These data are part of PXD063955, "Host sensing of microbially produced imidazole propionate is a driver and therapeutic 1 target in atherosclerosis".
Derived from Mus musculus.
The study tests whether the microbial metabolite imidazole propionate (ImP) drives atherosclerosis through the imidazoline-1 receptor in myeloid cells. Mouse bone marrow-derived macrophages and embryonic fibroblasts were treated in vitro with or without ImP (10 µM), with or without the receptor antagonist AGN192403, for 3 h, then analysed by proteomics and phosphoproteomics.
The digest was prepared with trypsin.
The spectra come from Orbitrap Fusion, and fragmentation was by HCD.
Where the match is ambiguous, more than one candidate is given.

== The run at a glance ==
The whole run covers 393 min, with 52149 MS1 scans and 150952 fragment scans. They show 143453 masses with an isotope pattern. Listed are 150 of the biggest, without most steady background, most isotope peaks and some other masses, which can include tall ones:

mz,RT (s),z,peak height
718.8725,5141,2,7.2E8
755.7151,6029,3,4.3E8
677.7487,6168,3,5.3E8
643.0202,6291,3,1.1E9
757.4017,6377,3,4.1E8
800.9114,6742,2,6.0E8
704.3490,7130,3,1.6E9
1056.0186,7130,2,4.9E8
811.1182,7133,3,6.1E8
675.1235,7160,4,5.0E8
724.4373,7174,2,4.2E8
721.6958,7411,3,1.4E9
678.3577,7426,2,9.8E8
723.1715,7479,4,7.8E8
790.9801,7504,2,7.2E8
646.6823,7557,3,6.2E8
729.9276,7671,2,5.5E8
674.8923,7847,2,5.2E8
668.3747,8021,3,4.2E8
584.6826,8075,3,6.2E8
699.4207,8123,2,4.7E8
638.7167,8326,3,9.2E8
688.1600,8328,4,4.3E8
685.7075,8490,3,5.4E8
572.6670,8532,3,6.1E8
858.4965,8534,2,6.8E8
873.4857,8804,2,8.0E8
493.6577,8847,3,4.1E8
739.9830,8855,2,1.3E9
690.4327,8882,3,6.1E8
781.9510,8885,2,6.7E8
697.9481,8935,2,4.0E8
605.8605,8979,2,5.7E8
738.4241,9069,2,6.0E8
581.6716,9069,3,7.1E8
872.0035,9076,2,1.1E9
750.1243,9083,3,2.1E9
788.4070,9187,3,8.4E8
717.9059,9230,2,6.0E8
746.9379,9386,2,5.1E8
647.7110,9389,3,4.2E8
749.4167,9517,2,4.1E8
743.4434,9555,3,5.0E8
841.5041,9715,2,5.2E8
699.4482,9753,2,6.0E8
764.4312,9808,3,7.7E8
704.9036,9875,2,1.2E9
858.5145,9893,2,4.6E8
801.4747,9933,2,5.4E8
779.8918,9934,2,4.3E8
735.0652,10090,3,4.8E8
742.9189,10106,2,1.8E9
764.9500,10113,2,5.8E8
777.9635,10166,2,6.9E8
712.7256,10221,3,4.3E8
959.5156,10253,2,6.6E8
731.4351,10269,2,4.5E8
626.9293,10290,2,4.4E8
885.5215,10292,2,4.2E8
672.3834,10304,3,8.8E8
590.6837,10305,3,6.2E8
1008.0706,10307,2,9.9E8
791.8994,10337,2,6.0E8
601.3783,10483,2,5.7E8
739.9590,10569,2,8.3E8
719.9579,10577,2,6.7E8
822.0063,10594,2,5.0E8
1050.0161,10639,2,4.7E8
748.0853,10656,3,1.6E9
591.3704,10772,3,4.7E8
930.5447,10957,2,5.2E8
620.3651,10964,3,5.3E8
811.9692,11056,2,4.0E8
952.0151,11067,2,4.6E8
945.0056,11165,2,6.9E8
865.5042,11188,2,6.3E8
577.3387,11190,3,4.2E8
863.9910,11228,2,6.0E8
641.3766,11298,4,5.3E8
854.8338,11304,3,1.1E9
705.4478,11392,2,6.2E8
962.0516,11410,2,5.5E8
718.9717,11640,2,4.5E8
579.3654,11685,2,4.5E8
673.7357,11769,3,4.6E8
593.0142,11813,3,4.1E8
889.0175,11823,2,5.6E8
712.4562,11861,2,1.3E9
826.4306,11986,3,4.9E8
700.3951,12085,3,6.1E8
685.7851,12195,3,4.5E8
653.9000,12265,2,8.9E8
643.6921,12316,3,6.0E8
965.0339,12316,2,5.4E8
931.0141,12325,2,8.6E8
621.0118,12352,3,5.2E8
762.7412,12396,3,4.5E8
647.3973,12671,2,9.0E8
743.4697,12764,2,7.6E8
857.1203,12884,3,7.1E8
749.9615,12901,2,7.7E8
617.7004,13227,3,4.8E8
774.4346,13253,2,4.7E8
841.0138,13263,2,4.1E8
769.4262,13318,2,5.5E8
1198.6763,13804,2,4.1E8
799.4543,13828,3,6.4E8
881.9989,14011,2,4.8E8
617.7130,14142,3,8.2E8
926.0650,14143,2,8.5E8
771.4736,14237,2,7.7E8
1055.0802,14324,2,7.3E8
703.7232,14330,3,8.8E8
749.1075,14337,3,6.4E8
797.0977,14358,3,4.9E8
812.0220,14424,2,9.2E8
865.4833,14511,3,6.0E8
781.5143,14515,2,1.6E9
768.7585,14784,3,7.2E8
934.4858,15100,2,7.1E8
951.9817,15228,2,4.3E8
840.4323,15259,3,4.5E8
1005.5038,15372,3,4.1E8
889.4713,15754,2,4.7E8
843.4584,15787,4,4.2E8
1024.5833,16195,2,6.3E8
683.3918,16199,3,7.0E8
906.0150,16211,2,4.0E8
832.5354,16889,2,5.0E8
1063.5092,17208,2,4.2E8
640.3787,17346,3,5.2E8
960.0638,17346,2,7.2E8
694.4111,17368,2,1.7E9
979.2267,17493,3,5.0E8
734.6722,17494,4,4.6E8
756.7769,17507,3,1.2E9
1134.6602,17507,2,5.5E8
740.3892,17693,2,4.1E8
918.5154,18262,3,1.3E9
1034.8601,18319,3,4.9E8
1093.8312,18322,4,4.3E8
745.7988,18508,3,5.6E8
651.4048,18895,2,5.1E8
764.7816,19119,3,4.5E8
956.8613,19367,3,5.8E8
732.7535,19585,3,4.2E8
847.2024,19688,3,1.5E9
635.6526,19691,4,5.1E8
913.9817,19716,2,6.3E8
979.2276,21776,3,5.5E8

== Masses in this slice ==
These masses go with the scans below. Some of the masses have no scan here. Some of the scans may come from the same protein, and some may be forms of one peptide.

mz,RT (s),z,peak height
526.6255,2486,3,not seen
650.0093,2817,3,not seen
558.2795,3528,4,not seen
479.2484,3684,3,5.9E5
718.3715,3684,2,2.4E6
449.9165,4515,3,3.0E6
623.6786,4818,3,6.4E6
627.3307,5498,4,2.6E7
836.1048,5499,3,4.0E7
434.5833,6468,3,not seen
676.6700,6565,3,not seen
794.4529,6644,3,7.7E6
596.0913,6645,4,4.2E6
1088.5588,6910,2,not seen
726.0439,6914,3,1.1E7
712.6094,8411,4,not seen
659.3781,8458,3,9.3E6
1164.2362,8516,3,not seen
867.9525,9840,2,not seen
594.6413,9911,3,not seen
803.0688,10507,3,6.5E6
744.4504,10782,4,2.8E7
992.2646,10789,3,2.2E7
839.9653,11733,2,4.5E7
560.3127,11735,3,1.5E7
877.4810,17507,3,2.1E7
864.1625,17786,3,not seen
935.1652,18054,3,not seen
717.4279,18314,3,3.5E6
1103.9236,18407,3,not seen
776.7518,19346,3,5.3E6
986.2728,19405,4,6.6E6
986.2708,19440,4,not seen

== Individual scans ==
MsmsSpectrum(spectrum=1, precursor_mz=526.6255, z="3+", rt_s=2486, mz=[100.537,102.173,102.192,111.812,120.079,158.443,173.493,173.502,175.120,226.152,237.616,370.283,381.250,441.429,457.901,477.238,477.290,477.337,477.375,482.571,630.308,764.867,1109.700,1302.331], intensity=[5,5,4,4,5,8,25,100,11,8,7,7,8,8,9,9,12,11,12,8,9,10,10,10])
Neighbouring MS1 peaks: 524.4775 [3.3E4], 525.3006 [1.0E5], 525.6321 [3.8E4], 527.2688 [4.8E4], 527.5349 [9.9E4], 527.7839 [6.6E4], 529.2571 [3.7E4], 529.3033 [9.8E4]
Best match: unknown

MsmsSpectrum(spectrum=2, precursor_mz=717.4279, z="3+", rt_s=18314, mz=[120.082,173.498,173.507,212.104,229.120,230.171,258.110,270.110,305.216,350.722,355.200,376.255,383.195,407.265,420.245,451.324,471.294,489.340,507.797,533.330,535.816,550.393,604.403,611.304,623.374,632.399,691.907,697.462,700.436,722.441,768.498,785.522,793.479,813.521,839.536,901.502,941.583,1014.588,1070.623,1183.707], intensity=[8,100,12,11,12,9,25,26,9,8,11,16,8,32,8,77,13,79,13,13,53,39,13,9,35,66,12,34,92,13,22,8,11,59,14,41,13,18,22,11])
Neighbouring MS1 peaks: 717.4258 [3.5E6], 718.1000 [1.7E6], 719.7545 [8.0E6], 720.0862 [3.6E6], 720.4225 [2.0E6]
Best match: (+304.21)-ALPNIQEIQAAFVK(+304.21) (probable, 90%)
Protein: Myotubularin-related protein 10 (Mtmr10, Q7TPM9)
Fragment annotation: 700.436 [b4], 489.340 [b2], 451.324 [y1], 813.521 [b5], 550.393 [y2], 697.462 [y3], 258.110 [QE internal], 768.498 [y4], 1070.623 [b7], 376.255 [b1], 839.536 [y5], 941.583 [b6], 1183.707 [b8], 212.104 [PN internal], 305.216 [tag ion], 120.082 [immonium F], 785.522 [a5]
Further peaks fit a co-eluting peptide: (+304.21)-DIVPGDIVEIAVGDK(+304.21)/3 at m/z 716.75, with 533.330 [b2], 623.374 [y3], 632.399 [b3], 722.441 [y4], 793.479 [y5], 901.502 [b6], 1014.588 [b7]

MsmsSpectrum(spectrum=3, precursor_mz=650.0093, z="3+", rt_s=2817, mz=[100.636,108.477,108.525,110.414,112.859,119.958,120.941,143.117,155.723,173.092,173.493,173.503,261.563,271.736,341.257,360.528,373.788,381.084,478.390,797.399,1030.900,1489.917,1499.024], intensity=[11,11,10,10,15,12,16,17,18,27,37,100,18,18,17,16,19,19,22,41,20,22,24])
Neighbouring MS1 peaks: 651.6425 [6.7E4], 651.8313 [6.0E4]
Best match: no confident match

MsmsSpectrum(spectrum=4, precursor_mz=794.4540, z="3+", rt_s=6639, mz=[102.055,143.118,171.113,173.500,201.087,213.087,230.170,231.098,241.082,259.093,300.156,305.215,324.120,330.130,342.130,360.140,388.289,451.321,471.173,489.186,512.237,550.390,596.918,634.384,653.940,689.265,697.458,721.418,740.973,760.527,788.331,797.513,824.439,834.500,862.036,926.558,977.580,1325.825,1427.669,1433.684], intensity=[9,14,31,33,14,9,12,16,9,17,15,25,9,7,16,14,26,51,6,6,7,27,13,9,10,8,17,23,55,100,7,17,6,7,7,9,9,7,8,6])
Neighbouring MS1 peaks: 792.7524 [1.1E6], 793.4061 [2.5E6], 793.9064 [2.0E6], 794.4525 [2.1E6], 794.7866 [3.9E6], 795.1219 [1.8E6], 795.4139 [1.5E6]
Best match: VAEETEEISSNK(+304.21)PLVK(+304.21) (secure, 99%)
Protein: Craniofacial development protein 1 (Cfdp1, O88271)
Fragment annotation: 760.527 [y4], 740.973 [y8++], 451.321 [y1], 171.113 [b2], 550.390 [y2], 305.215 [tag ion], 721.418 [SSNK(+304.21) internal], 797.513 [y9++], 697.458 [y7++], 259.093 [EE internal], 231.098 [ET internal], 342.130 [EET-H2O internal], 300.156 [b3], 143.118 [a2], 360.140 [EET internal], 201.087 [AE internal], 596.918 [y5++], 653.940 [y6++], 213.087 [ET-H2O internal], 241.082 [EE-H2O internal], 926.558 [y11++], 634.384 [SNK(+304.21) internal], 102.055 [immonium E], 788.331 [b7], 330.130 [AEE internal], 512.237 [b5-H2O], 862.036 [y10++], 489.186 [EETE internal]

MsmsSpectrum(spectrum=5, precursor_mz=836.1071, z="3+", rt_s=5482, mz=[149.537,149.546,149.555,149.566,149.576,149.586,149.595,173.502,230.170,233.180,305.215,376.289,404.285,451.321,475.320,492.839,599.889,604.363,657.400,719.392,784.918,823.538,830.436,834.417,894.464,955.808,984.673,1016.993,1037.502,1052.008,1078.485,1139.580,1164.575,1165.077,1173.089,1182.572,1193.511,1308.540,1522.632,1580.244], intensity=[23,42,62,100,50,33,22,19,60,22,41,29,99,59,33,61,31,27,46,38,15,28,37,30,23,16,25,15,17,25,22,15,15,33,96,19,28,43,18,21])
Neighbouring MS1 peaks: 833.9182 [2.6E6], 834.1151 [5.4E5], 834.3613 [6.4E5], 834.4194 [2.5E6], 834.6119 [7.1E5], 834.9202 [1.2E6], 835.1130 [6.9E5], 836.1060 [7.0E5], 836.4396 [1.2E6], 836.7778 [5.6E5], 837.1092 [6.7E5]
Best match: (+304.21)-VAEDDEDDDVDTK(+304.21)K(+304.21) (secure, 99%)
Protein: Prothymosin alpha (Ptma, P26350)
Fragment annotation: 404.285 [b1], 492.839 [y3++], 451.321 [y1], 657.400 [y6++], 1308.540 [b9], 305.215 [tag ion], 719.392 [b4], 830.436 [prec-NH3+++], 475.320 [b2], 599.889 [y5++], 834.417 [b5], 376.289 [a1], 1193.511 [b8], 604.363 [b3], 984.673 [y3], 1052.008 [y13++], 894.464 [y10++], 1078.485 [b7], 1522.632 [b11]

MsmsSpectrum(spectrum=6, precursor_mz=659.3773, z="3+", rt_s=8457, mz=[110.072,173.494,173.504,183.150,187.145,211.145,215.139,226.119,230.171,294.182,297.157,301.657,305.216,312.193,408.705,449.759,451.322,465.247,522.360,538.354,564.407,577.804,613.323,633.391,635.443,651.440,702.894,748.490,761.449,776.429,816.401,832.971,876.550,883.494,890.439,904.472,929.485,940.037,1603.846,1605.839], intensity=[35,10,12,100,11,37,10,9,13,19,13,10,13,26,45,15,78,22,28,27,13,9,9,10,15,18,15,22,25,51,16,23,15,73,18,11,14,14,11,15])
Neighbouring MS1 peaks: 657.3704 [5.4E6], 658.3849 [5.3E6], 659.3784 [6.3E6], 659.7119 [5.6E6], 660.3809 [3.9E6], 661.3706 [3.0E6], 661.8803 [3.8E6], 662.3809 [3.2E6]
Best match: (+304.21)-C(+57.02)HVDLPQAVISK(+304.21) picked at isotope +1 (probable, 90%)
Protein: dCTP pyrophosphatase 1 (Dctpp1, Q9QY93)
Fragment annotation: 451.322 [y1], 408.705 [b4++], 110.072 [immonium H], 538.354 [y2], 465.247 [b1], 651.440 [y3], 816.401 [b4], 929.485 [b5], 305.216 [tag ion], 297.157 [PQA internal], 301.657 [b2++], 613.323 [b8++], 577.804 [b7++]

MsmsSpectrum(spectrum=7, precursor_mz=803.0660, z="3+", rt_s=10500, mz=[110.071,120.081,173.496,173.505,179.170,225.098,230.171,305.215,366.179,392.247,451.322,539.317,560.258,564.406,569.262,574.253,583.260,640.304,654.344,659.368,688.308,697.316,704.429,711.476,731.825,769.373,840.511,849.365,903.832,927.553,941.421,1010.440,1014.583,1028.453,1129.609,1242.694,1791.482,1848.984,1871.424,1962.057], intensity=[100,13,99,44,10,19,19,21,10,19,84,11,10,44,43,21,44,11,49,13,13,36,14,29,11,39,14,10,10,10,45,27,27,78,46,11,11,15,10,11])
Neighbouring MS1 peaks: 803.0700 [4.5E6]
Best match: (+304.21)-SFDN(+0.98)GDSHLDSSEFLK(+304.21) (secure, 99%)
Protein: Follistatin-related protein 1 (Fstl1, Q62356)
Fragment annotation: 110.071 [immonium H], 451.322 [y1], 1028.453 [b7], 654.344 [b3], 1129.609 [y7], 941.421 [b6], 583.260 [b8++], 564.406 [y2], 769.373 [b4], 697.316 [b10++], 711.476 [y3], 1010.440 [b7-H2O], 1014.583 [y6], 305.215 [tag ion], 574.253 [b8-H2O++], 392.247 [b1], 225.098 [SH internal], 840.511 [y4], 688.308 [b10-H2O++], 120.081 [immonium F], 1242.694 [y8], 539.317 [b2], 731.825 [b11-H2O++], 927.553 [y5], 366.179 [HLD internal]

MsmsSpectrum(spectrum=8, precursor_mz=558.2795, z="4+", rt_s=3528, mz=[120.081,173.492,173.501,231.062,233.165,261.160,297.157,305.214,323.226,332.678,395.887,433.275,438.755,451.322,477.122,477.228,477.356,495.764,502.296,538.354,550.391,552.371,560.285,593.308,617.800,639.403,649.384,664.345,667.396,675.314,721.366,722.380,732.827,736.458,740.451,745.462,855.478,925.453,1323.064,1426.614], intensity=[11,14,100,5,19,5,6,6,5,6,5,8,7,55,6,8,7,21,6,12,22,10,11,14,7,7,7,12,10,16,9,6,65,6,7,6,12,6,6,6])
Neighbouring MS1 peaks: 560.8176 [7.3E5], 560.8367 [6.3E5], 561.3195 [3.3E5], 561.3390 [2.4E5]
Best match: (+304.21)-RVAEDDEDDDVDTK(+304.21) (secure, 99%)
Protein: Prothymosin alpha (Ptma, P26350)
Fragment annotation: 732.827 [b10++], 451.322 [y1], 495.764 [b6++], 675.314 [b9++], 560.285 [b7++], 667.396 [y3], 552.371 [y2], 649.384 [y3-H2O], 617.800 [b8++], 305.214 [tag ion]

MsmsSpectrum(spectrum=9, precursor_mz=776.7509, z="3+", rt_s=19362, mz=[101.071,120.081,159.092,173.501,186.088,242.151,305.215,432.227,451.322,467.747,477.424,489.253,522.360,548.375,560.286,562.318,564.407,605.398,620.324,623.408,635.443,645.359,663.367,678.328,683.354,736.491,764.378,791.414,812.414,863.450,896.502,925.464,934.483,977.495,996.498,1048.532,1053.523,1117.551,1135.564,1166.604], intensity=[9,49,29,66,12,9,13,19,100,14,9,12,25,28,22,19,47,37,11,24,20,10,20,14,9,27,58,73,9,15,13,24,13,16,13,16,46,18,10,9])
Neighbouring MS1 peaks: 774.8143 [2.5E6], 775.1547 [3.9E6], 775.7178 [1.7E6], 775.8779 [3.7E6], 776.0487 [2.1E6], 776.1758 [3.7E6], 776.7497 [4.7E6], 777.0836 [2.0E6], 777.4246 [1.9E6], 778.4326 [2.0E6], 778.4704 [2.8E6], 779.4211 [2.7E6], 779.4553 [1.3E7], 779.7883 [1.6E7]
Best match: (+304.21)-EDELWASFLNDVGPK(+304.21) (secure, 99%)
Protein: Craniofacial development protein 1 (Cfdp1, O88271)
Fragment annotation: 451.322 [y1], 791.414 [b4], 120.081 [immonium F], 605.398 [y3], 159.092 [immonium W], 548.375 [y2], 1117.551 [b7-H2O], 1048.532 [b6], 977.495 [b5], 678.328 [b3], 305.215 [tag ion], 1135.564 [b7]

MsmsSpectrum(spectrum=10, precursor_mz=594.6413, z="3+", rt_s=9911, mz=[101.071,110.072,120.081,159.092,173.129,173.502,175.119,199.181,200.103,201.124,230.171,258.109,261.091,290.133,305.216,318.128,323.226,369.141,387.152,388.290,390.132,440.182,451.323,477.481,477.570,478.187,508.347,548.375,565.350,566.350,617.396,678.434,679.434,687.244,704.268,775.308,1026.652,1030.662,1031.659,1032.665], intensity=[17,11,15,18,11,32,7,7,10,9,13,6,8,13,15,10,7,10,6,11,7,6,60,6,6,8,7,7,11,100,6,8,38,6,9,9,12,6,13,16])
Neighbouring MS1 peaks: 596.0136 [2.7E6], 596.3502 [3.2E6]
Best match: WMEEQAQSLIDK(+304.21) (secure, 99%)
Protein: U1 small nuclear ribonucleoprotein C (Snrpc, Q62241)
Fragment annotation: 566.350 [y2], 451.323 [y1], 679.434 [y3], 159.092 [immonium W], 101.071 [immonium Q], 305.216 [tag ion], 290.133 [a2], 173.129 [SL-CO internal], 369.141 [EEQ-H2O internal], 200.103 [QA internal], 318.128 [b2], 201.124 [SL internal], 704.268 [b5], 775.308 [b6], 261.091 [ME internal], 390.132 [MEE internal], 258.109 [EQ internal], 387.152 [EEQ internal], 687.244 [b5-NH3]

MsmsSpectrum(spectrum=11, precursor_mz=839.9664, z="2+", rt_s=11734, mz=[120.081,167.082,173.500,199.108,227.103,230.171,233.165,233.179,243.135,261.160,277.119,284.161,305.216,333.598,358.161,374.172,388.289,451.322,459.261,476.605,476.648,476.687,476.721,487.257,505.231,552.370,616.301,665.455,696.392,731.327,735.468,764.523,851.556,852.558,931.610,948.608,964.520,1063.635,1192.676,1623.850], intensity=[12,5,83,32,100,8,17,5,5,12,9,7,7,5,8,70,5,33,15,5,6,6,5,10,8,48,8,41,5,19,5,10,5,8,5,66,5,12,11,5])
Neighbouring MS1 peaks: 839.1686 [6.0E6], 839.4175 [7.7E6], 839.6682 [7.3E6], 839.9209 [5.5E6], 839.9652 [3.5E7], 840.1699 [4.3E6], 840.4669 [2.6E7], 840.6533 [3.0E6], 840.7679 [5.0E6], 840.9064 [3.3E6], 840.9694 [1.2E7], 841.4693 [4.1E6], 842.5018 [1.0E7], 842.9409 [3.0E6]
Best match: PEFLEDPSVLTK(+304.21) (secure, 99%)
Protein: Lamina-associated polypeptide 2, isoforms alpha/zeta (Tmpo, Q61033)
Fragment annotation: 227.103 [b2], 374.172 [b3], 948.608 [y6], 552.370 [y2], 665.455 [y3], 451.322 [y1], 199.108 [a2], 731.327 [b6], 233.165 [FL-CO internal], 459.261 [a4], 120.081 [immonium F], 1063.635 [y7], 261.160 [FL internal], 1192.676 [y8], 487.257 [b4], 764.523 [y4], 277.119 [EF internal], 358.161 [LED internal], 616.301 [b5], 505.231 [FLED internal], 284.161 [PSV internal], 305.216 [tag ion], 851.556 [y5], 243.135 [LE internal]

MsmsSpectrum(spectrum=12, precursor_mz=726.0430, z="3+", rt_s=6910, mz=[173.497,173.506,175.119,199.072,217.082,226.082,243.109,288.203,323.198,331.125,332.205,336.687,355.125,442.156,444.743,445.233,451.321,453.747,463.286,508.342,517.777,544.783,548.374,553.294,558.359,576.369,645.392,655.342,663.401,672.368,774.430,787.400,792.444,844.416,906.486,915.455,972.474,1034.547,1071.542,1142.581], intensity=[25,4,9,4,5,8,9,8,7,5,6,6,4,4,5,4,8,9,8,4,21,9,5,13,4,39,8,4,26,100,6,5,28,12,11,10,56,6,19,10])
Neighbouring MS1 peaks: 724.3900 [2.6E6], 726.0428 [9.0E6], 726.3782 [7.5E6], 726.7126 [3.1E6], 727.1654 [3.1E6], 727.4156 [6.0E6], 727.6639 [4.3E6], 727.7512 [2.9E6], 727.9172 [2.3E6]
Best match: (+304.21)-GTISENQAVGAGDPASELR (secure, 99%)
Protein: dCTP pyrophosphatase 1 (Dctpp1, Q9QY93)
Fragment annotation: 672.368 [y6], 972.474 [y10], 576.369 [b3], 792.444 [b5], 663.401 [b4], 1071.542 [y11], 844.416 [y8], 906.486 [b6], 915.455 [y9], 1142.581 [y12], 243.109 [NQ internal], 175.119 [y1], 645.392 [b4-H2O], 288.203 [y2], 463.286 [b2], 774.430 [b5-H2O], 336.687 [y6++], 1034.547 [b7], 217.082 [SE internal], 787.400 [y7], 548.374 [a3], 331.125 [SEN internal], 199.072 [SE-H2O internal], 655.342 [y6-NH3], 558.359 [b3-H2O]

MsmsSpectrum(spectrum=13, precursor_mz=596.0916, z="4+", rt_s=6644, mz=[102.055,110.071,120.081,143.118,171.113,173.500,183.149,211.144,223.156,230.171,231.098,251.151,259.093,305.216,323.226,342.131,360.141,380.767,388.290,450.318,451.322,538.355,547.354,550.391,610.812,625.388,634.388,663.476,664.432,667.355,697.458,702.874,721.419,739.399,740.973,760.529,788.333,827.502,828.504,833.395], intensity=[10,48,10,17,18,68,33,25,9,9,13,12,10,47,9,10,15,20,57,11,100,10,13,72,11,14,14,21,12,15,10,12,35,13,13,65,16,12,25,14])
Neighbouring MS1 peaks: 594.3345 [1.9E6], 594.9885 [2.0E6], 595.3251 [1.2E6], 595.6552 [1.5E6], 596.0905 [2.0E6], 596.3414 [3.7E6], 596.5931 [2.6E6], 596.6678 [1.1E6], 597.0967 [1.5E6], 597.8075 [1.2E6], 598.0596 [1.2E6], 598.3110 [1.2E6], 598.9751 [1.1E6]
The same neutral mass as scan 4, at another charge and at about the same time. The peaks in common include scan 4's b2, b7, y1, y2, y4, y7++ and y8++.
Best match: VAEETEEISSNK(+304.21)PLVK(+304.21) (secure, 99%)
Protein: Craniofacial development protein 1 (Cfdp1, O88271)
Fragment annotation: 451.322 [y1], 550.391 [y2], 760.529 [y4], 305.216 [tag ion], 721.419 [SSNK(+304.21) internal], 663.476 [y3], 380.767 [y4++], 171.113 [b2], 143.118 [a2], 788.333 [b7], 360.141 [EET internal], 634.388 [SNK(+304.21) internal], 740.973 [y8++], 102.055 [immonium E], 697.458 [y7++], 342.131 [EET-H2O internal]

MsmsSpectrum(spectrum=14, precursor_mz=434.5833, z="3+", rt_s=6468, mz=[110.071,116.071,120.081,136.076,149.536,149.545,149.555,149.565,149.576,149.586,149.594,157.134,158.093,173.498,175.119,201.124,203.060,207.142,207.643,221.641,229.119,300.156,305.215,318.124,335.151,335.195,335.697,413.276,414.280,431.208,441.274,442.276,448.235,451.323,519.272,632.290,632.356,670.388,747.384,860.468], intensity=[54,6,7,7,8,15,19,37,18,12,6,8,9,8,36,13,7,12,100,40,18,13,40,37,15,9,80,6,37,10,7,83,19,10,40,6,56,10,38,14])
Best match: (+304.21)-HLDLALC(+57.02)R (secure, 99%)
Protein: Lamina-associated polypeptide 2, isoforms alpha/zeta (Tmpo, Q61033)
Fragment annotation: 442.276 [b1], 335.697 [b3++], 632.356 [y5], 110.071 [immonium H], 221.641 [b1++], 519.272 [y4], 305.215 [tag ion], 747.384 [y6], 414.280 [a1], 318.124 [y2-NH3], 175.119 [y1], 448.235 [y3], 229.119 [LD internal], 335.151 [y2], 860.468 [y7], 300.156 [DLA internal], 201.124 [LD-CO internal], 431.208 [y3-NH3], 670.388 [b3], 158.093 [y1-NH3]

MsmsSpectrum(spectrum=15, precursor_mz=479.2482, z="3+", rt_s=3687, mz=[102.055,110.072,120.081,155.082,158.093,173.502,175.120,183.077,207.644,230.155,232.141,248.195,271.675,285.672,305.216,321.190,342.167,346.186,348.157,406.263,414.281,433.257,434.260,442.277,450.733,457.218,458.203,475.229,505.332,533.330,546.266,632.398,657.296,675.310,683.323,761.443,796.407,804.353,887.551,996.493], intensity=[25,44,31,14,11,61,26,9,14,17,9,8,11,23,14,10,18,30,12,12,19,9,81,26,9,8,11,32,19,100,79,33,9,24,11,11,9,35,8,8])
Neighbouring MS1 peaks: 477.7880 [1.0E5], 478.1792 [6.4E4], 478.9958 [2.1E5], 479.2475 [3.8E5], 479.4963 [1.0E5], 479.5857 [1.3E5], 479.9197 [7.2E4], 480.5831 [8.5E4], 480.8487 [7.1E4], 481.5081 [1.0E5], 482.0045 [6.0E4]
Best match: (+304.21)-EVVEEAENGR (secure, 99%)
Protein: Prothymosin alpha (Ptma, P26350)
Fragment annotation: 533.330 [b2], 434.260 [b1], 546.266 [y5], 804.353 [y7], 632.398 [b3], 475.229 [y4], 346.186 [y3], 175.120 [y1], 102.055 [immonium E], 675.310 [y6], 505.332 [a2], 305.216 [tag ion], 406.263 [a1], 761.443 [b4], 458.203 [y4-NH3], 158.093 [y1-NH3], 657.296 [y6-H2O], 232.141 [y2], 457.218 [y4-H2O]

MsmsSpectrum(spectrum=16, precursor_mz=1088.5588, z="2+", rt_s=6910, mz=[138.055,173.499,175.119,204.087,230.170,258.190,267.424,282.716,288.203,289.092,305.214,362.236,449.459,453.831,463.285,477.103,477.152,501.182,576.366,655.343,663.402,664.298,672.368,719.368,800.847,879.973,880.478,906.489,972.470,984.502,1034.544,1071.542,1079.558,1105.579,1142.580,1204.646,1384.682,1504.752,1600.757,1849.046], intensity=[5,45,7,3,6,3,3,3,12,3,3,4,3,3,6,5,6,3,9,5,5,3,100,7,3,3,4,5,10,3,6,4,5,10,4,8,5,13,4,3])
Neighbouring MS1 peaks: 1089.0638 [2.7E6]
The same neutral mass as scan 12, at another charge and at about the same time. Recurring here: that scan's b6, b7, y1, y2, y6, y10, y11 and y12.
Best match: (+304.21)-GTISENQAVGAGDPASELR (secure, 99%)
Protein: dCTP pyrophosphatase 1 (Dctpp1, Q9QY93)
Fragment annotation: 672.368 [y6], 1504.752 [b13], 288.203 [y2], 1105.579 [b8], 972.470 [y10], 576.366 [b3], 1204.646 [b9], 175.119 [y1], 463.285 [b2], 1034.544 [b7], 663.402 [b4], 1079.558 [prec-H2O++], 906.489 [b6], 1384.682 [y14], 655.343 [y6-NH3], 1071.542 [y11], 1600.757 [y16], 362.236 [b1], 1142.580 [y12], 305.214 [tag ion]

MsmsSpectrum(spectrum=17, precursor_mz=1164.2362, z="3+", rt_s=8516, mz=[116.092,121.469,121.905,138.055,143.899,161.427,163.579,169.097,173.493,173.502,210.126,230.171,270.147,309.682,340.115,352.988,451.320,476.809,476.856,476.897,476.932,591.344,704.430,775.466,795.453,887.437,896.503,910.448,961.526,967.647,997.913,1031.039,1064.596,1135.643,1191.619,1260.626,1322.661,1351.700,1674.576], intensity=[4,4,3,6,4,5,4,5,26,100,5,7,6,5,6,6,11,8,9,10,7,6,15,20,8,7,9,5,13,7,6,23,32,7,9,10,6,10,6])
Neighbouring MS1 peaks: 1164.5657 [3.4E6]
Best match: (+304.21)-ATNLAGETESVSDC(+57.02)ADNVSEAPATSEQK(+304.21) picked at isotope +1 (probable, 85%) or none of these (outside chance, 15%)
Protein: Lipopolysaccharide-responsive and beige-like anchor protein (Lrba, Q9ESE1)
Fragment annotation: 1064.596 [y7], 775.466 [b5], 704.430 [b4], 961.526 [b7], 451.320 [y1], 1260.626 [b10-H2O], 1351.700 [y10], 1191.619 [b9], 896.503 [y5], 795.453 [y4], 1135.643 [y8], 591.344 [b3], 270.147 [PAT internal]

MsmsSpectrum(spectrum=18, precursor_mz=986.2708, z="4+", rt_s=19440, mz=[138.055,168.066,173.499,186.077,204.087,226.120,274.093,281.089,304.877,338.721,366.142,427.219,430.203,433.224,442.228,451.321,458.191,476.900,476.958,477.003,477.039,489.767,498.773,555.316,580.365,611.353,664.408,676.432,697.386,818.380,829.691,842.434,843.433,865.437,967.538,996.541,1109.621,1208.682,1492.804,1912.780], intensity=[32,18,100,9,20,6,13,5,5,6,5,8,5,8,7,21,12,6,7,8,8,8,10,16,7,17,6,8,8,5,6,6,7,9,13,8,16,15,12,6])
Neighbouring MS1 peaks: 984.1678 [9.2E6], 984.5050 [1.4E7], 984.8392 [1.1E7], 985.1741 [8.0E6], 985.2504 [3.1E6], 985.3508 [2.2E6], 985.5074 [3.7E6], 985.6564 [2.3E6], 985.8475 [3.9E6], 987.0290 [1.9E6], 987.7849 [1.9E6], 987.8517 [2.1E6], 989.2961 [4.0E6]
Best match: (+304.21)-DYVNSLLVQGGVGSLPGTSDSVPTLDVENIC(+57.02)K(+304.21) (uncertain, 60%) or none of these (uncertain, 40%)
Protein: Lamina-associated polypeptide 2, isoforms alpha/zeta (Tmpo, Q61033), if the peptide is right
Fragment annotation: 451.321 [y1], 611.353 [y2], 1109.621 [b7], 555.316 [a2], 1208.682 [b8], 1492.804 [y10], 458.191 [DVEN internal], 865.437 [b5-H2O], 427.219 [PTLD internal], 996.541 [b6]

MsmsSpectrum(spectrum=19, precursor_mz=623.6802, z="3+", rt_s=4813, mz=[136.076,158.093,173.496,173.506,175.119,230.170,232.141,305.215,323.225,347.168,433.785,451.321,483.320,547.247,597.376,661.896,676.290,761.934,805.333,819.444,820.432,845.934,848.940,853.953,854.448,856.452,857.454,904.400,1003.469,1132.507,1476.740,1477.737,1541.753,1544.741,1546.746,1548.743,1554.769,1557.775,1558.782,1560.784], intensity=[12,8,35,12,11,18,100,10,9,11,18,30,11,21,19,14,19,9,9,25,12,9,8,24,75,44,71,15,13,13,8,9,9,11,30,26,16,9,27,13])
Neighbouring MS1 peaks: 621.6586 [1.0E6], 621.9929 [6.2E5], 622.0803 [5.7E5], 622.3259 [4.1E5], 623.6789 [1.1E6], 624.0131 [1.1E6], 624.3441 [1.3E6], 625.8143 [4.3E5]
Best match: (+304.21)-K(+304.21)EVVEEAEN(+0.98)GR (secure, 99%)
Protein: Prothymosin alpha (Ptma, P26350)
Fragment annotation: 232.141 [y2], 819.444 [b9++], 547.247 [y5], 676.290 [y6], 597.376 [b5++], 433.785 [b2++], 904.400 [y8], 661.896 [b6++], 1132.507 [y10], 1003.469 [y9], 175.119 [y1], 483.320 [b3++], 347.168 [y3], 305.215 [tag ion], 761.934 [b8++], 805.333 [y7], 158.093 [y1-NH3]

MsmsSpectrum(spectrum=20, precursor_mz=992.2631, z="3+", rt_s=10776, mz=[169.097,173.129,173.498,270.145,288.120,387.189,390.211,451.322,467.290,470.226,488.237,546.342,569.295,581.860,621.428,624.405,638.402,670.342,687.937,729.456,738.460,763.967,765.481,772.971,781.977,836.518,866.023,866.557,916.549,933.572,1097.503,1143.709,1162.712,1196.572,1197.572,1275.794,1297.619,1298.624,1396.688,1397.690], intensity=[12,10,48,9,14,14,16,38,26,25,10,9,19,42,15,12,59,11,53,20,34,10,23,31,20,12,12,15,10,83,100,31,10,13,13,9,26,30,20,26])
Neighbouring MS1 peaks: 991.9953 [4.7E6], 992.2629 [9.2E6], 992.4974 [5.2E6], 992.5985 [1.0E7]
Best match: (+304.21)-EK(+304.21)PQALVTSPATPLPAGSGIK(+304.21) (secure, 99%)
Protein: Craniofacial development protein 1 (Cfdp1, O88271)
Fragment annotation: 933.572 [y7], 638.402 [b6++], 687.937 [b7++], 581.860 [b5++], 451.322 [y1], 738.460 [b8++], 1143.709 [y9], 772.971 [b9-H2O++], 467.290 [y7++], 765.481 [y5], 781.977 [b9++], 729.456 [b8-H2O++], 866.557 [b2], 621.428 [y3], 169.097 [PA internal], 866.023 [b11++], 836.518 [y6], 1162.712 [b5], 916.549 [b12++], 1275.794 [b6], 546.342 [b4++], 270.145 [PAT internal]

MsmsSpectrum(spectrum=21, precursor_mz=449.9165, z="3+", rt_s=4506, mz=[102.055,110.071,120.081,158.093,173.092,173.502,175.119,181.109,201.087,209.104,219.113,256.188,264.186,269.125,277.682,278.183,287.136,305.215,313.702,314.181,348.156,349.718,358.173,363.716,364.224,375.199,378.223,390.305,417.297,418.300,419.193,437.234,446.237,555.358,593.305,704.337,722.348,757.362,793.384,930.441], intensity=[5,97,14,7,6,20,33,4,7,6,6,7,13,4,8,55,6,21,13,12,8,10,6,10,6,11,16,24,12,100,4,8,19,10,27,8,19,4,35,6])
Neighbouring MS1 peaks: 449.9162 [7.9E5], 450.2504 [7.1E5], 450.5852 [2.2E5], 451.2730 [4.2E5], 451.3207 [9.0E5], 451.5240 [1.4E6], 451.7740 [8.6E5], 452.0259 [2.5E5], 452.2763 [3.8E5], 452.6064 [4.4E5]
Best match: (+304.21)-LHAEFAAER (secure, 99%)
Protein: dCTP pyrophosphatase 1 (Dctpp1, Q9QY93)
Fragment annotation: 418.300 [b1], 110.071 [immonium H], 278.183 [b2++], 793.384 [y7], 175.119 [y1], 593.305 [y5], 390.305 [a1], 305.215 [tag ion], 722.348 [y6], 446.237 [y4], 378.223 [b4++], 120.081 [immonium F], 313.702 [b3++], 375.199 [y3], 555.358 [b2], 348.156 [AEF internal], 704.337 [y6-H2O], 201.087 [AE internal], 158.093 [y1-NH3], 287.136 [y2-NH3], 209.104 [HA internal], 173.092 [AE-CO internal], 930.441 [y8], 219.113 [FA internal], 358.173 [y3-NH3], 102.055 [immonium E], 419.193 [AEFA internal], 181.109 [HA-CO internal]

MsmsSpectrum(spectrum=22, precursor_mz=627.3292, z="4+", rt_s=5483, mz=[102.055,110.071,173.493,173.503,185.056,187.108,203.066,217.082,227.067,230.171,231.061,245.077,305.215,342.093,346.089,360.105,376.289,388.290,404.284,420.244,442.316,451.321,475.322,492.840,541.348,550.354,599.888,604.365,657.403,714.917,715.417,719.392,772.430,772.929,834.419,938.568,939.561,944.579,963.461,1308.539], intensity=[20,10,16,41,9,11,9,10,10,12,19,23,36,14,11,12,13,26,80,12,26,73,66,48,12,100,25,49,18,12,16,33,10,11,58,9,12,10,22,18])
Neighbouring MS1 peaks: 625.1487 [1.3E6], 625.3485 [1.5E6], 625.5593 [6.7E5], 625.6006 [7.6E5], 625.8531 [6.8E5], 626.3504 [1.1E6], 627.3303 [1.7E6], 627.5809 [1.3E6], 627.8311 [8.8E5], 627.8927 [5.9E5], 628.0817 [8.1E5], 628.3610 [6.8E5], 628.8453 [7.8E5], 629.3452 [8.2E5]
The same neutral mass as scan 5, at another charge and at about the same time. Shared peaks include that scan's b3, b4, b5, b9, y1, y3++, y5++ and y6++.
Best match: (+304.21)-VAEDDEDDDVDTK(+304.21)K(+304.21) (secure, 99%)
Protein: Prothymosin alpha (Ptma, P26350)
Fragment annotation: 550.354 [y4++], 404.284 [b1], 451.321 [y1], 475.322 [b2], 834.419 [b5], 604.365 [b3], 492.840 [y3++], 305.215 [tag ion], 719.392 [b4], 442.316 [y2++], 599.888 [y5++], 245.077 [ED internal], 963.461 [b6], 102.055 [immonium E], 231.061 [DD internal], 1308.539 [b9], 657.403 [y6++], 715.417 [y7++ 13C], 342.093 [EDD-H2O internal], 376.289 [a1], 360.105 [EDD internal], 714.917 [y7++], 541.348 [y4-H2O++], 346.089 [DDD internal], 772.929 [y8++ 13C], 227.067 [ED-H2O internal], 217.082 [DT internal], 772.430 [y8++], 203.066 [DD-CO internal]

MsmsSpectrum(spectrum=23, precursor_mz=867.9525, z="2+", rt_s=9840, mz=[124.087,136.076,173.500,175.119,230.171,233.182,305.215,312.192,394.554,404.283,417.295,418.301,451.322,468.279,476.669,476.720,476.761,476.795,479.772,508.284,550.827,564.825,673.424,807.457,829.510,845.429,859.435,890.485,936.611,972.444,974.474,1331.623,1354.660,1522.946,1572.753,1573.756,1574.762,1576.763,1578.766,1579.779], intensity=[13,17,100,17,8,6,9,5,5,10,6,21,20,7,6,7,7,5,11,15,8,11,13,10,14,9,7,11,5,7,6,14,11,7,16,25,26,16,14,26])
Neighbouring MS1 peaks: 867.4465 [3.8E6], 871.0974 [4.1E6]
Best match: (+304.21)-VVEEEWQQIDR (probable, 90%)
Protein: Lamina-associated polypeptide 2, isoforms alpha/zeta (Tmpo, Q61033)
Fragment annotation: 175.119 [y1], 1331.623 [y10], 890.485 [b5], 404.283 [b1], 305.215 [tag ion], 845.429 [y6], 859.435 [prec-NH3++], 974.474 [y7]

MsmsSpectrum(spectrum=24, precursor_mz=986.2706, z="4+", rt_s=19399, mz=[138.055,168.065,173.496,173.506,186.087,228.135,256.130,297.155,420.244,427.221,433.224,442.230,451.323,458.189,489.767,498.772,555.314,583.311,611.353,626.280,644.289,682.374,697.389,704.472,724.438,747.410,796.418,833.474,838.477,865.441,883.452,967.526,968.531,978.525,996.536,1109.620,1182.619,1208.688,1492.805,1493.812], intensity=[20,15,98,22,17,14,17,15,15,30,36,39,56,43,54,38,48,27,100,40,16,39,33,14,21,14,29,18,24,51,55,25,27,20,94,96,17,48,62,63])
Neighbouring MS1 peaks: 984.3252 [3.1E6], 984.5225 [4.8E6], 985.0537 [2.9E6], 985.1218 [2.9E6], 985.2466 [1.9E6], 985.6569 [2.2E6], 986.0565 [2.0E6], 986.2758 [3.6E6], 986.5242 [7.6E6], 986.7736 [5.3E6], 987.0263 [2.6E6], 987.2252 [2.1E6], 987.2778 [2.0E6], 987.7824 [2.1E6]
Best match: (+304.21)-DYVNSLLVQGGVGSLPGTSDSVPTLDVENIC(+57.02)K(+304.21) (probable, 90%)
Protein: Lamina-associated polypeptide 2, isoforms alpha/zeta (Tmpo, Q61033)
Fragment annotation: 611.353 [y2], 1109.620 [b7], 996.536 [b6], 1493.812 [y10 13C], 1492.805 [y10], 451.323 [y1], 883.452 [b5], 865.441 [b5-H2O], 555.314 [a2], 1208.688 [b8], 458.189 [DVEN internal], 682.374 [b3], 427.221 [PTLD internal], 796.418 [b4], 583.311 [b2], 968.531 [y5 13C], 967.526 [y5], 838.477 [y4], 724.438 [y3], 978.525 [b6-H2O], 256.130 [PGT internal], 186.087 [QG internal], 420.244 [b1], 228.135 [VQ internal]

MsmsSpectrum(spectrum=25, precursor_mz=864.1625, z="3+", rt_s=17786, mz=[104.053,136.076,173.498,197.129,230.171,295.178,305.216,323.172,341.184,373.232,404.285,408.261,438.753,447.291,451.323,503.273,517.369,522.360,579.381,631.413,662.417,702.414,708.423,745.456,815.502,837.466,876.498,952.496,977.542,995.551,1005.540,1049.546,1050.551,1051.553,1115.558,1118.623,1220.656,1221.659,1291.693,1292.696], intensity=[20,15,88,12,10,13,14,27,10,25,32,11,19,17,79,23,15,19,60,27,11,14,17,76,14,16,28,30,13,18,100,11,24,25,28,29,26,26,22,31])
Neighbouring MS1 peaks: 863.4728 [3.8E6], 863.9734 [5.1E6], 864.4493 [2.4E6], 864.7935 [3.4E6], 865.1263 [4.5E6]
Best match: (+304.21)-NASLWEYEVYK(+304.21)FK(+304.21) picked at isotope +1 (outside chance, 35%) or (+304.21)-LYMNPGAESELK(+304.21)TPK(+304.21) (outside chance, 10%) or none of these (uncertain, 55%)
Different peptides fit this precursor.
Protein: Vacuolar protein sorting-associated protein 41 homolog (Vps41, Q5KU39), if the peptide is right
Fragment annotation (first sequence): 1005.540 [b6], 451.323 [y1], 876.498 [b5], 136.076 [immonium Y], 305.216 [tag ion], 977.542 [a6]

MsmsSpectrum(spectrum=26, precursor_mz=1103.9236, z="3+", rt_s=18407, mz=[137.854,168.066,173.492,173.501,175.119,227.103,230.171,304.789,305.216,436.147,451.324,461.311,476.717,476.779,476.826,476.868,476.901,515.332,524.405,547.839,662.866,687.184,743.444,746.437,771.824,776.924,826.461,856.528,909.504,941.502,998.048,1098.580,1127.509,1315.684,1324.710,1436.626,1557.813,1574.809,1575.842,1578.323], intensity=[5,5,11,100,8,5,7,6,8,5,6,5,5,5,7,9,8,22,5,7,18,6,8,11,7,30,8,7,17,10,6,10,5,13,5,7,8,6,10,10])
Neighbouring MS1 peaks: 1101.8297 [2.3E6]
Best match: (+304.21)-LEDK(+304.21)DDLDVTELSNEELLDQLVR (secure, 99%)
Protein: Lamina-associated polypeptide 2, isoforms alpha/zeta (Tmpo, Q61033)
Fragment annotation: 776.924 [b8++], 515.332 [y4], 662.866 [b6++], 1315.684 [y11], 1098.580 [b14++], 941.502 [b11++], 826.461 [b9++], 1557.813 [y13], 743.444 [y6], 175.119 [y1], 305.216 [tag ion], 856.528 [y7], 547.839 [b4++], 998.048 [b12++], 1324.710 [b6]

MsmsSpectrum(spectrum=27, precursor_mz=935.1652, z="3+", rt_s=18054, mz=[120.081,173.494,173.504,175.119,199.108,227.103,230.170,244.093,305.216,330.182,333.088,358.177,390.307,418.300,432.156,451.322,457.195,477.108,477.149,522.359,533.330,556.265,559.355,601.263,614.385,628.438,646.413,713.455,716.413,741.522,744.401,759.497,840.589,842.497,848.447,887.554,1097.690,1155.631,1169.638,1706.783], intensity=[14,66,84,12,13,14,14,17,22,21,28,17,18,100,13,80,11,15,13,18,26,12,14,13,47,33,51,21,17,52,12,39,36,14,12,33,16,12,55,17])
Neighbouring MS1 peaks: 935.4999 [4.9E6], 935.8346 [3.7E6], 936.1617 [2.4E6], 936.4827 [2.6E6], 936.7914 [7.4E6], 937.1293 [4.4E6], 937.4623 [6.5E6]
Best match: (+304.21)-LDIIQPLPETC(+57.02)EEISSDALTVR (probable, 90%)
Protein: Vacuolar protein sorting-associated protein 41 homolog (Vps41, Q5KU39)
Fragment annotation: 418.300 [b1], 646.413 [b3], 759.497 [b4], 887.554 [b5], 533.330 [b2], 305.216 [tag ion], 390.307 [a1], 1706.783 [y15], 1097.690 [b7], 559.355 [y5], 175.119 [y1], 744.401 [y7-NH3], 848.447 [y8]
Further peaks fit a co-eluting peptide: (+304.21)-IPLIVC(+57.02)GDFNAEPTEEVYK(+304.21)/3 at m/z 934.83, with 451.322 [y1], 614.385 [y2], 628.438 [b3], 713.455 [y3], 741.522 [b4], 840.589 [b5], 842.497 [y4], 1169.638 [y7]

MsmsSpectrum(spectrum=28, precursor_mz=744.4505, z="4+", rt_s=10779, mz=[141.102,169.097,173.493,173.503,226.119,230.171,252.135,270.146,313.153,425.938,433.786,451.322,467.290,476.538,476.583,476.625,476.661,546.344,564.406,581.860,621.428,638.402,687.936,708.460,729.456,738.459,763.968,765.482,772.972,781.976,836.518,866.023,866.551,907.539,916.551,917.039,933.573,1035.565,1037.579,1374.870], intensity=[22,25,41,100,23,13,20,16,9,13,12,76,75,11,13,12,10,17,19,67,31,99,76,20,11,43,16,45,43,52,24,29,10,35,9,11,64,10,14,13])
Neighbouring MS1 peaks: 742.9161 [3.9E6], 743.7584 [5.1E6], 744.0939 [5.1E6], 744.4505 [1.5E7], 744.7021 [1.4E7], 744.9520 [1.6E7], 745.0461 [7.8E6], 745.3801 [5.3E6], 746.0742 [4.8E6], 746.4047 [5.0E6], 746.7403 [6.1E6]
The same neutral mass as scan 20, at another charge and at about the same time. Recurring here: that scan's b11++, b12++, y1, y3, y5, y6, y7 and y7++.
Best match: (+304.21)-EK(+304.21)PQALVTSPATPLPAGSGIK(+304.21) (secure, 99%)
Protein: Craniofacial development protein 1 (Cfdp1, O88271)
Fragment annotation: 638.402 [b6++], 451.322 [y1], 687.936 [b7++], 467.290 [y7++], 581.860 [b5++], 933.573 [y7], 781.976 [b9++], 765.482 [y5], 772.972 [b9-H2O++], 738.459 [b8++], 907.539 [b12-H2O++], 621.428 [y3], 866.023 [b11++], 169.097 [PA internal], 836.518 [y6], 226.119 [PQ internal], 141.102 [PA-CO internal], 252.135 [PAT-H2O internal], 708.460 [y4], 564.406 [y2], 546.344 [b4++], 270.146 [PAT internal], 1374.870 [b7], 433.786 [b2++], 729.456 [b8-H2O++], 313.153 [PAGS internal], 916.551 [b12++]

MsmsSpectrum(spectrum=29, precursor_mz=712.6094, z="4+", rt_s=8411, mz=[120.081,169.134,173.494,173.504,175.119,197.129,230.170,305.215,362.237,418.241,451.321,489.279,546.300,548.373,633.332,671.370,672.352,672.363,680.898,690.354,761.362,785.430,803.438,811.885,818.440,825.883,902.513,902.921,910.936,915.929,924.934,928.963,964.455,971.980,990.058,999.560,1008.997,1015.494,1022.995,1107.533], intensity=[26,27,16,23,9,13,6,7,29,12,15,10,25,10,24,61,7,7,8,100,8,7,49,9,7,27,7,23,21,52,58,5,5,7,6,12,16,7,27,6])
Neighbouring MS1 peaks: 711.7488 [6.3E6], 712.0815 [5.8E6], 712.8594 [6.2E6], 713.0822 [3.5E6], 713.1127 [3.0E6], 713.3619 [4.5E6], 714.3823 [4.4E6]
Best match: (+304.21)-GPPDFSSDEEREPTPVLGSGASVGR (secure, 99%)
Protein: Lamina-associated polypeptide 2, isoforms alpha/zeta (Tmpo, Q61033)
Fragment annotation: 690.354 [y8], 671.370 [b4], 924.934 [b14++], 915.929 [b14-H2O++], 803.438 [y9], 362.237 [b1], 1022.995 [b16++], 169.134 [PV-CO internal], 825.883 [b12++], 120.081 [immonium F], 546.300 [y6], 633.332 [y7], 197.129 [PV internal], 418.241 [y4], 999.560 [y11], 489.279 [y5], 175.119 [y1], 761.362 [b11++], 971.980 [y19++], 818.440 [b5], 785.430 [y9-H2O], 1015.494 [y20++], 902.513 [y10], 305.215 [tag ion], 1107.533 [b8], 964.455 [b15-H2O++]

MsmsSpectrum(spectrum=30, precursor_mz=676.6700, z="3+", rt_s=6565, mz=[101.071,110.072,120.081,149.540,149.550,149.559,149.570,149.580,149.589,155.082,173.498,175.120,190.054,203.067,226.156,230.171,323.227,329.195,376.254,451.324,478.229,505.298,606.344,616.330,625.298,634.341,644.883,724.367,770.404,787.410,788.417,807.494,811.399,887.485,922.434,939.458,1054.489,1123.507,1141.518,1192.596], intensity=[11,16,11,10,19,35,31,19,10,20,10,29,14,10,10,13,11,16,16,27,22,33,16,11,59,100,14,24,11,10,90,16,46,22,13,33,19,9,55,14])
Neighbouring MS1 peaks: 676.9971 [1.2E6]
Best match: (+304.21)-AEEPGVSDQSVFSSER (secure, 99%)
Protein: Lamina-associated polypeptide 2, isoforms alpha/zeta (Tmpo, Q61033)
Fragment annotation: 634.341 [b3], 788.417 [b5], 625.298 [y5], 1141.518 [y10], 811.399 [y7], 505.298 [b2], 939.458 [y8], 175.120 [y1], 724.367 [y6], 478.229 [y4], 887.485 [b6], 155.082 [PG internal], 1054.489 [y9], 376.254 [b1], 606.344 [a3], 922.434 [y8-NH3], 120.081 [immonium F], 770.404 [b5-H2O], 616.330 [b3-H2O], 101.071 [immonium Q], 203.067 [SD internal], 1123.507 [y10-H2O]

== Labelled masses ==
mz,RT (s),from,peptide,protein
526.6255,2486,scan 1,unknown,-
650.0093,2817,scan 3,unknown,-
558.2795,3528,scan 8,(+304.21)-RVAEDDEDDDVDTK(+304.21),Ptma
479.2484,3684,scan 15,(+304.21)-EVVEEAENGR,Ptma
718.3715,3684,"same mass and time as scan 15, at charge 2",(+304.21)-EVVEEAENGR,Ptma
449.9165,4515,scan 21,(+304.21)-LHAEFAAER,Dctpp1
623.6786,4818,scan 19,(+304.21)-K(+304.21)EVVEEAEN(+0.98)GR,Ptma
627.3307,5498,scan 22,(+304.21)-VAEDDEDDDVDTK(+304.21)K(+304.21),Ptma
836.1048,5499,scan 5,(+304.21)-VAEDDEDDDVDTK(+304.21)K(+304.21),Ptma
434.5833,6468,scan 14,(+304.21)-HLDLALC(+57.02)R,Tmpo
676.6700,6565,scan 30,(+304.21)-AEEPGVSDQSVFSSER,Tmpo
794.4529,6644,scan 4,VAEETEEISSNK(+304.21)PLVK(+304.21),Cfdp1
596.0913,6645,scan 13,VAEETEEISSNK(+304.21)PLVK(+304.21),Cfdp1
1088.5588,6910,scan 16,(+304.21)-GTISENQAVGAGDPASELR,Dctpp1
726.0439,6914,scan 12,(+304.21)-GTISENQAVGAGDPASELR,Dctpp1
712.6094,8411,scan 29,(+304.21)-GPPDFSSDEEREPTPVLGSGASVGR,Tmpo
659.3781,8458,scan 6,(+304.21)-C(+57.02)HVDLPQAVISK(+304.21) picked at isotope +1,Dctpp1
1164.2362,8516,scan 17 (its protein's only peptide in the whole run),(+304.21)-ATNLAGETESVSDC(+57.02)ADNVSEAPATSEQK(+304.21) picked at isotope +1,Lrba (rests on one peptide)
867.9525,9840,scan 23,(+304.21)-VVEEEWQQIDR,Tmpo
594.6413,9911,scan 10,WMEEQAQSLIDK(+304.21),Snrpc
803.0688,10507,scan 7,(+304.21)-SFDN(+0.98)GDSHLDSSEFLK(+304.21),Fstl1
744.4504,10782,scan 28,(+304.21)-EK(+304.21)PQALVTSPATPLPAGSGIK(+304.21),Cfdp1
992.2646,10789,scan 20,(+304.21)-EK(+304.21)PQALVTSPATPLPAGSGIK(+304.21),Cfdp1
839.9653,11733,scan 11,PEFLEDPSVLTK(+304.21),Tmpo
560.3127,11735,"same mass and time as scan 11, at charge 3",PEFLEDPSVLTK(+304.21),Tmpo
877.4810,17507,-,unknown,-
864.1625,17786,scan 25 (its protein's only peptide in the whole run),(+304.21)-NASLWEYEVYK(+304.21)FK(+304.21) picked at isotope +1 (only a guess),"Vps41, if the peptide is right (rests on one peptide)"
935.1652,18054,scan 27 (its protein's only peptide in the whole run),(+304.21)-LDIIQPLPETC(+57.02)EEISSDALTVR,Vps41 (rests on one peptide)
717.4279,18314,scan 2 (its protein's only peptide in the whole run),(+304.21)-ALPNIQEIQAAFVK(+304.21),Mtmr10 (rests on one peptide)
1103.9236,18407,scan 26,(+304.21)-LEDK(+304.21)DDLDVTELSNEELLDQLVR,Tmpo
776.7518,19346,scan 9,(+304.21)-EDELWASFLNDVGPK(+304.21),Cfdp1
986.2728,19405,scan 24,(+304.21)-DYVNSLLVQGGVGSLPGTSDSVPTLDVENIC(+57.02)K(+304.21),Tmpo
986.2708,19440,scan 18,(+304.21)-DYVNSLLVQGGVGSLPGTSDSVPTLDVENIC(+57.02)K(+304.21) (uncertain),"Tmpo, if the peptide is right"

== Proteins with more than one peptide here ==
- Scans 4, 9, 13, 20 and 28: 3 peptides of Craniofacial development protein 1 (Cfdp1, O88271). These scans cover residues 106-120, 131-146 and 195-215 of its 295 residues.
- Scans 5, 8, 15, 19 and 22: 4 peptides of Prothymosin alpha (Ptma, P26350). These scans cover residues 21-31 and 90-104 of its 111 residues.
- Scans 6, 12, 16 and 21: 3 peptides of dCTP pyrophosphatase 1 (Dctpp1, Q9QY93). These scans cover residues 37-45, 110-121 and 147-165 of its 170 residues.
- Scans 11, 14, 23, 24, 26, 29 and 30: 7 peptides of Lamina-associated polypeptide 2, isoforms alpha/zeta (Tmpo, Q61033). These scans cover residues 2-13, 61-85, 103-125, 340-355, 377-408, 500-510 and 563-570 of its 693 residues. Scan 18 may belong here too.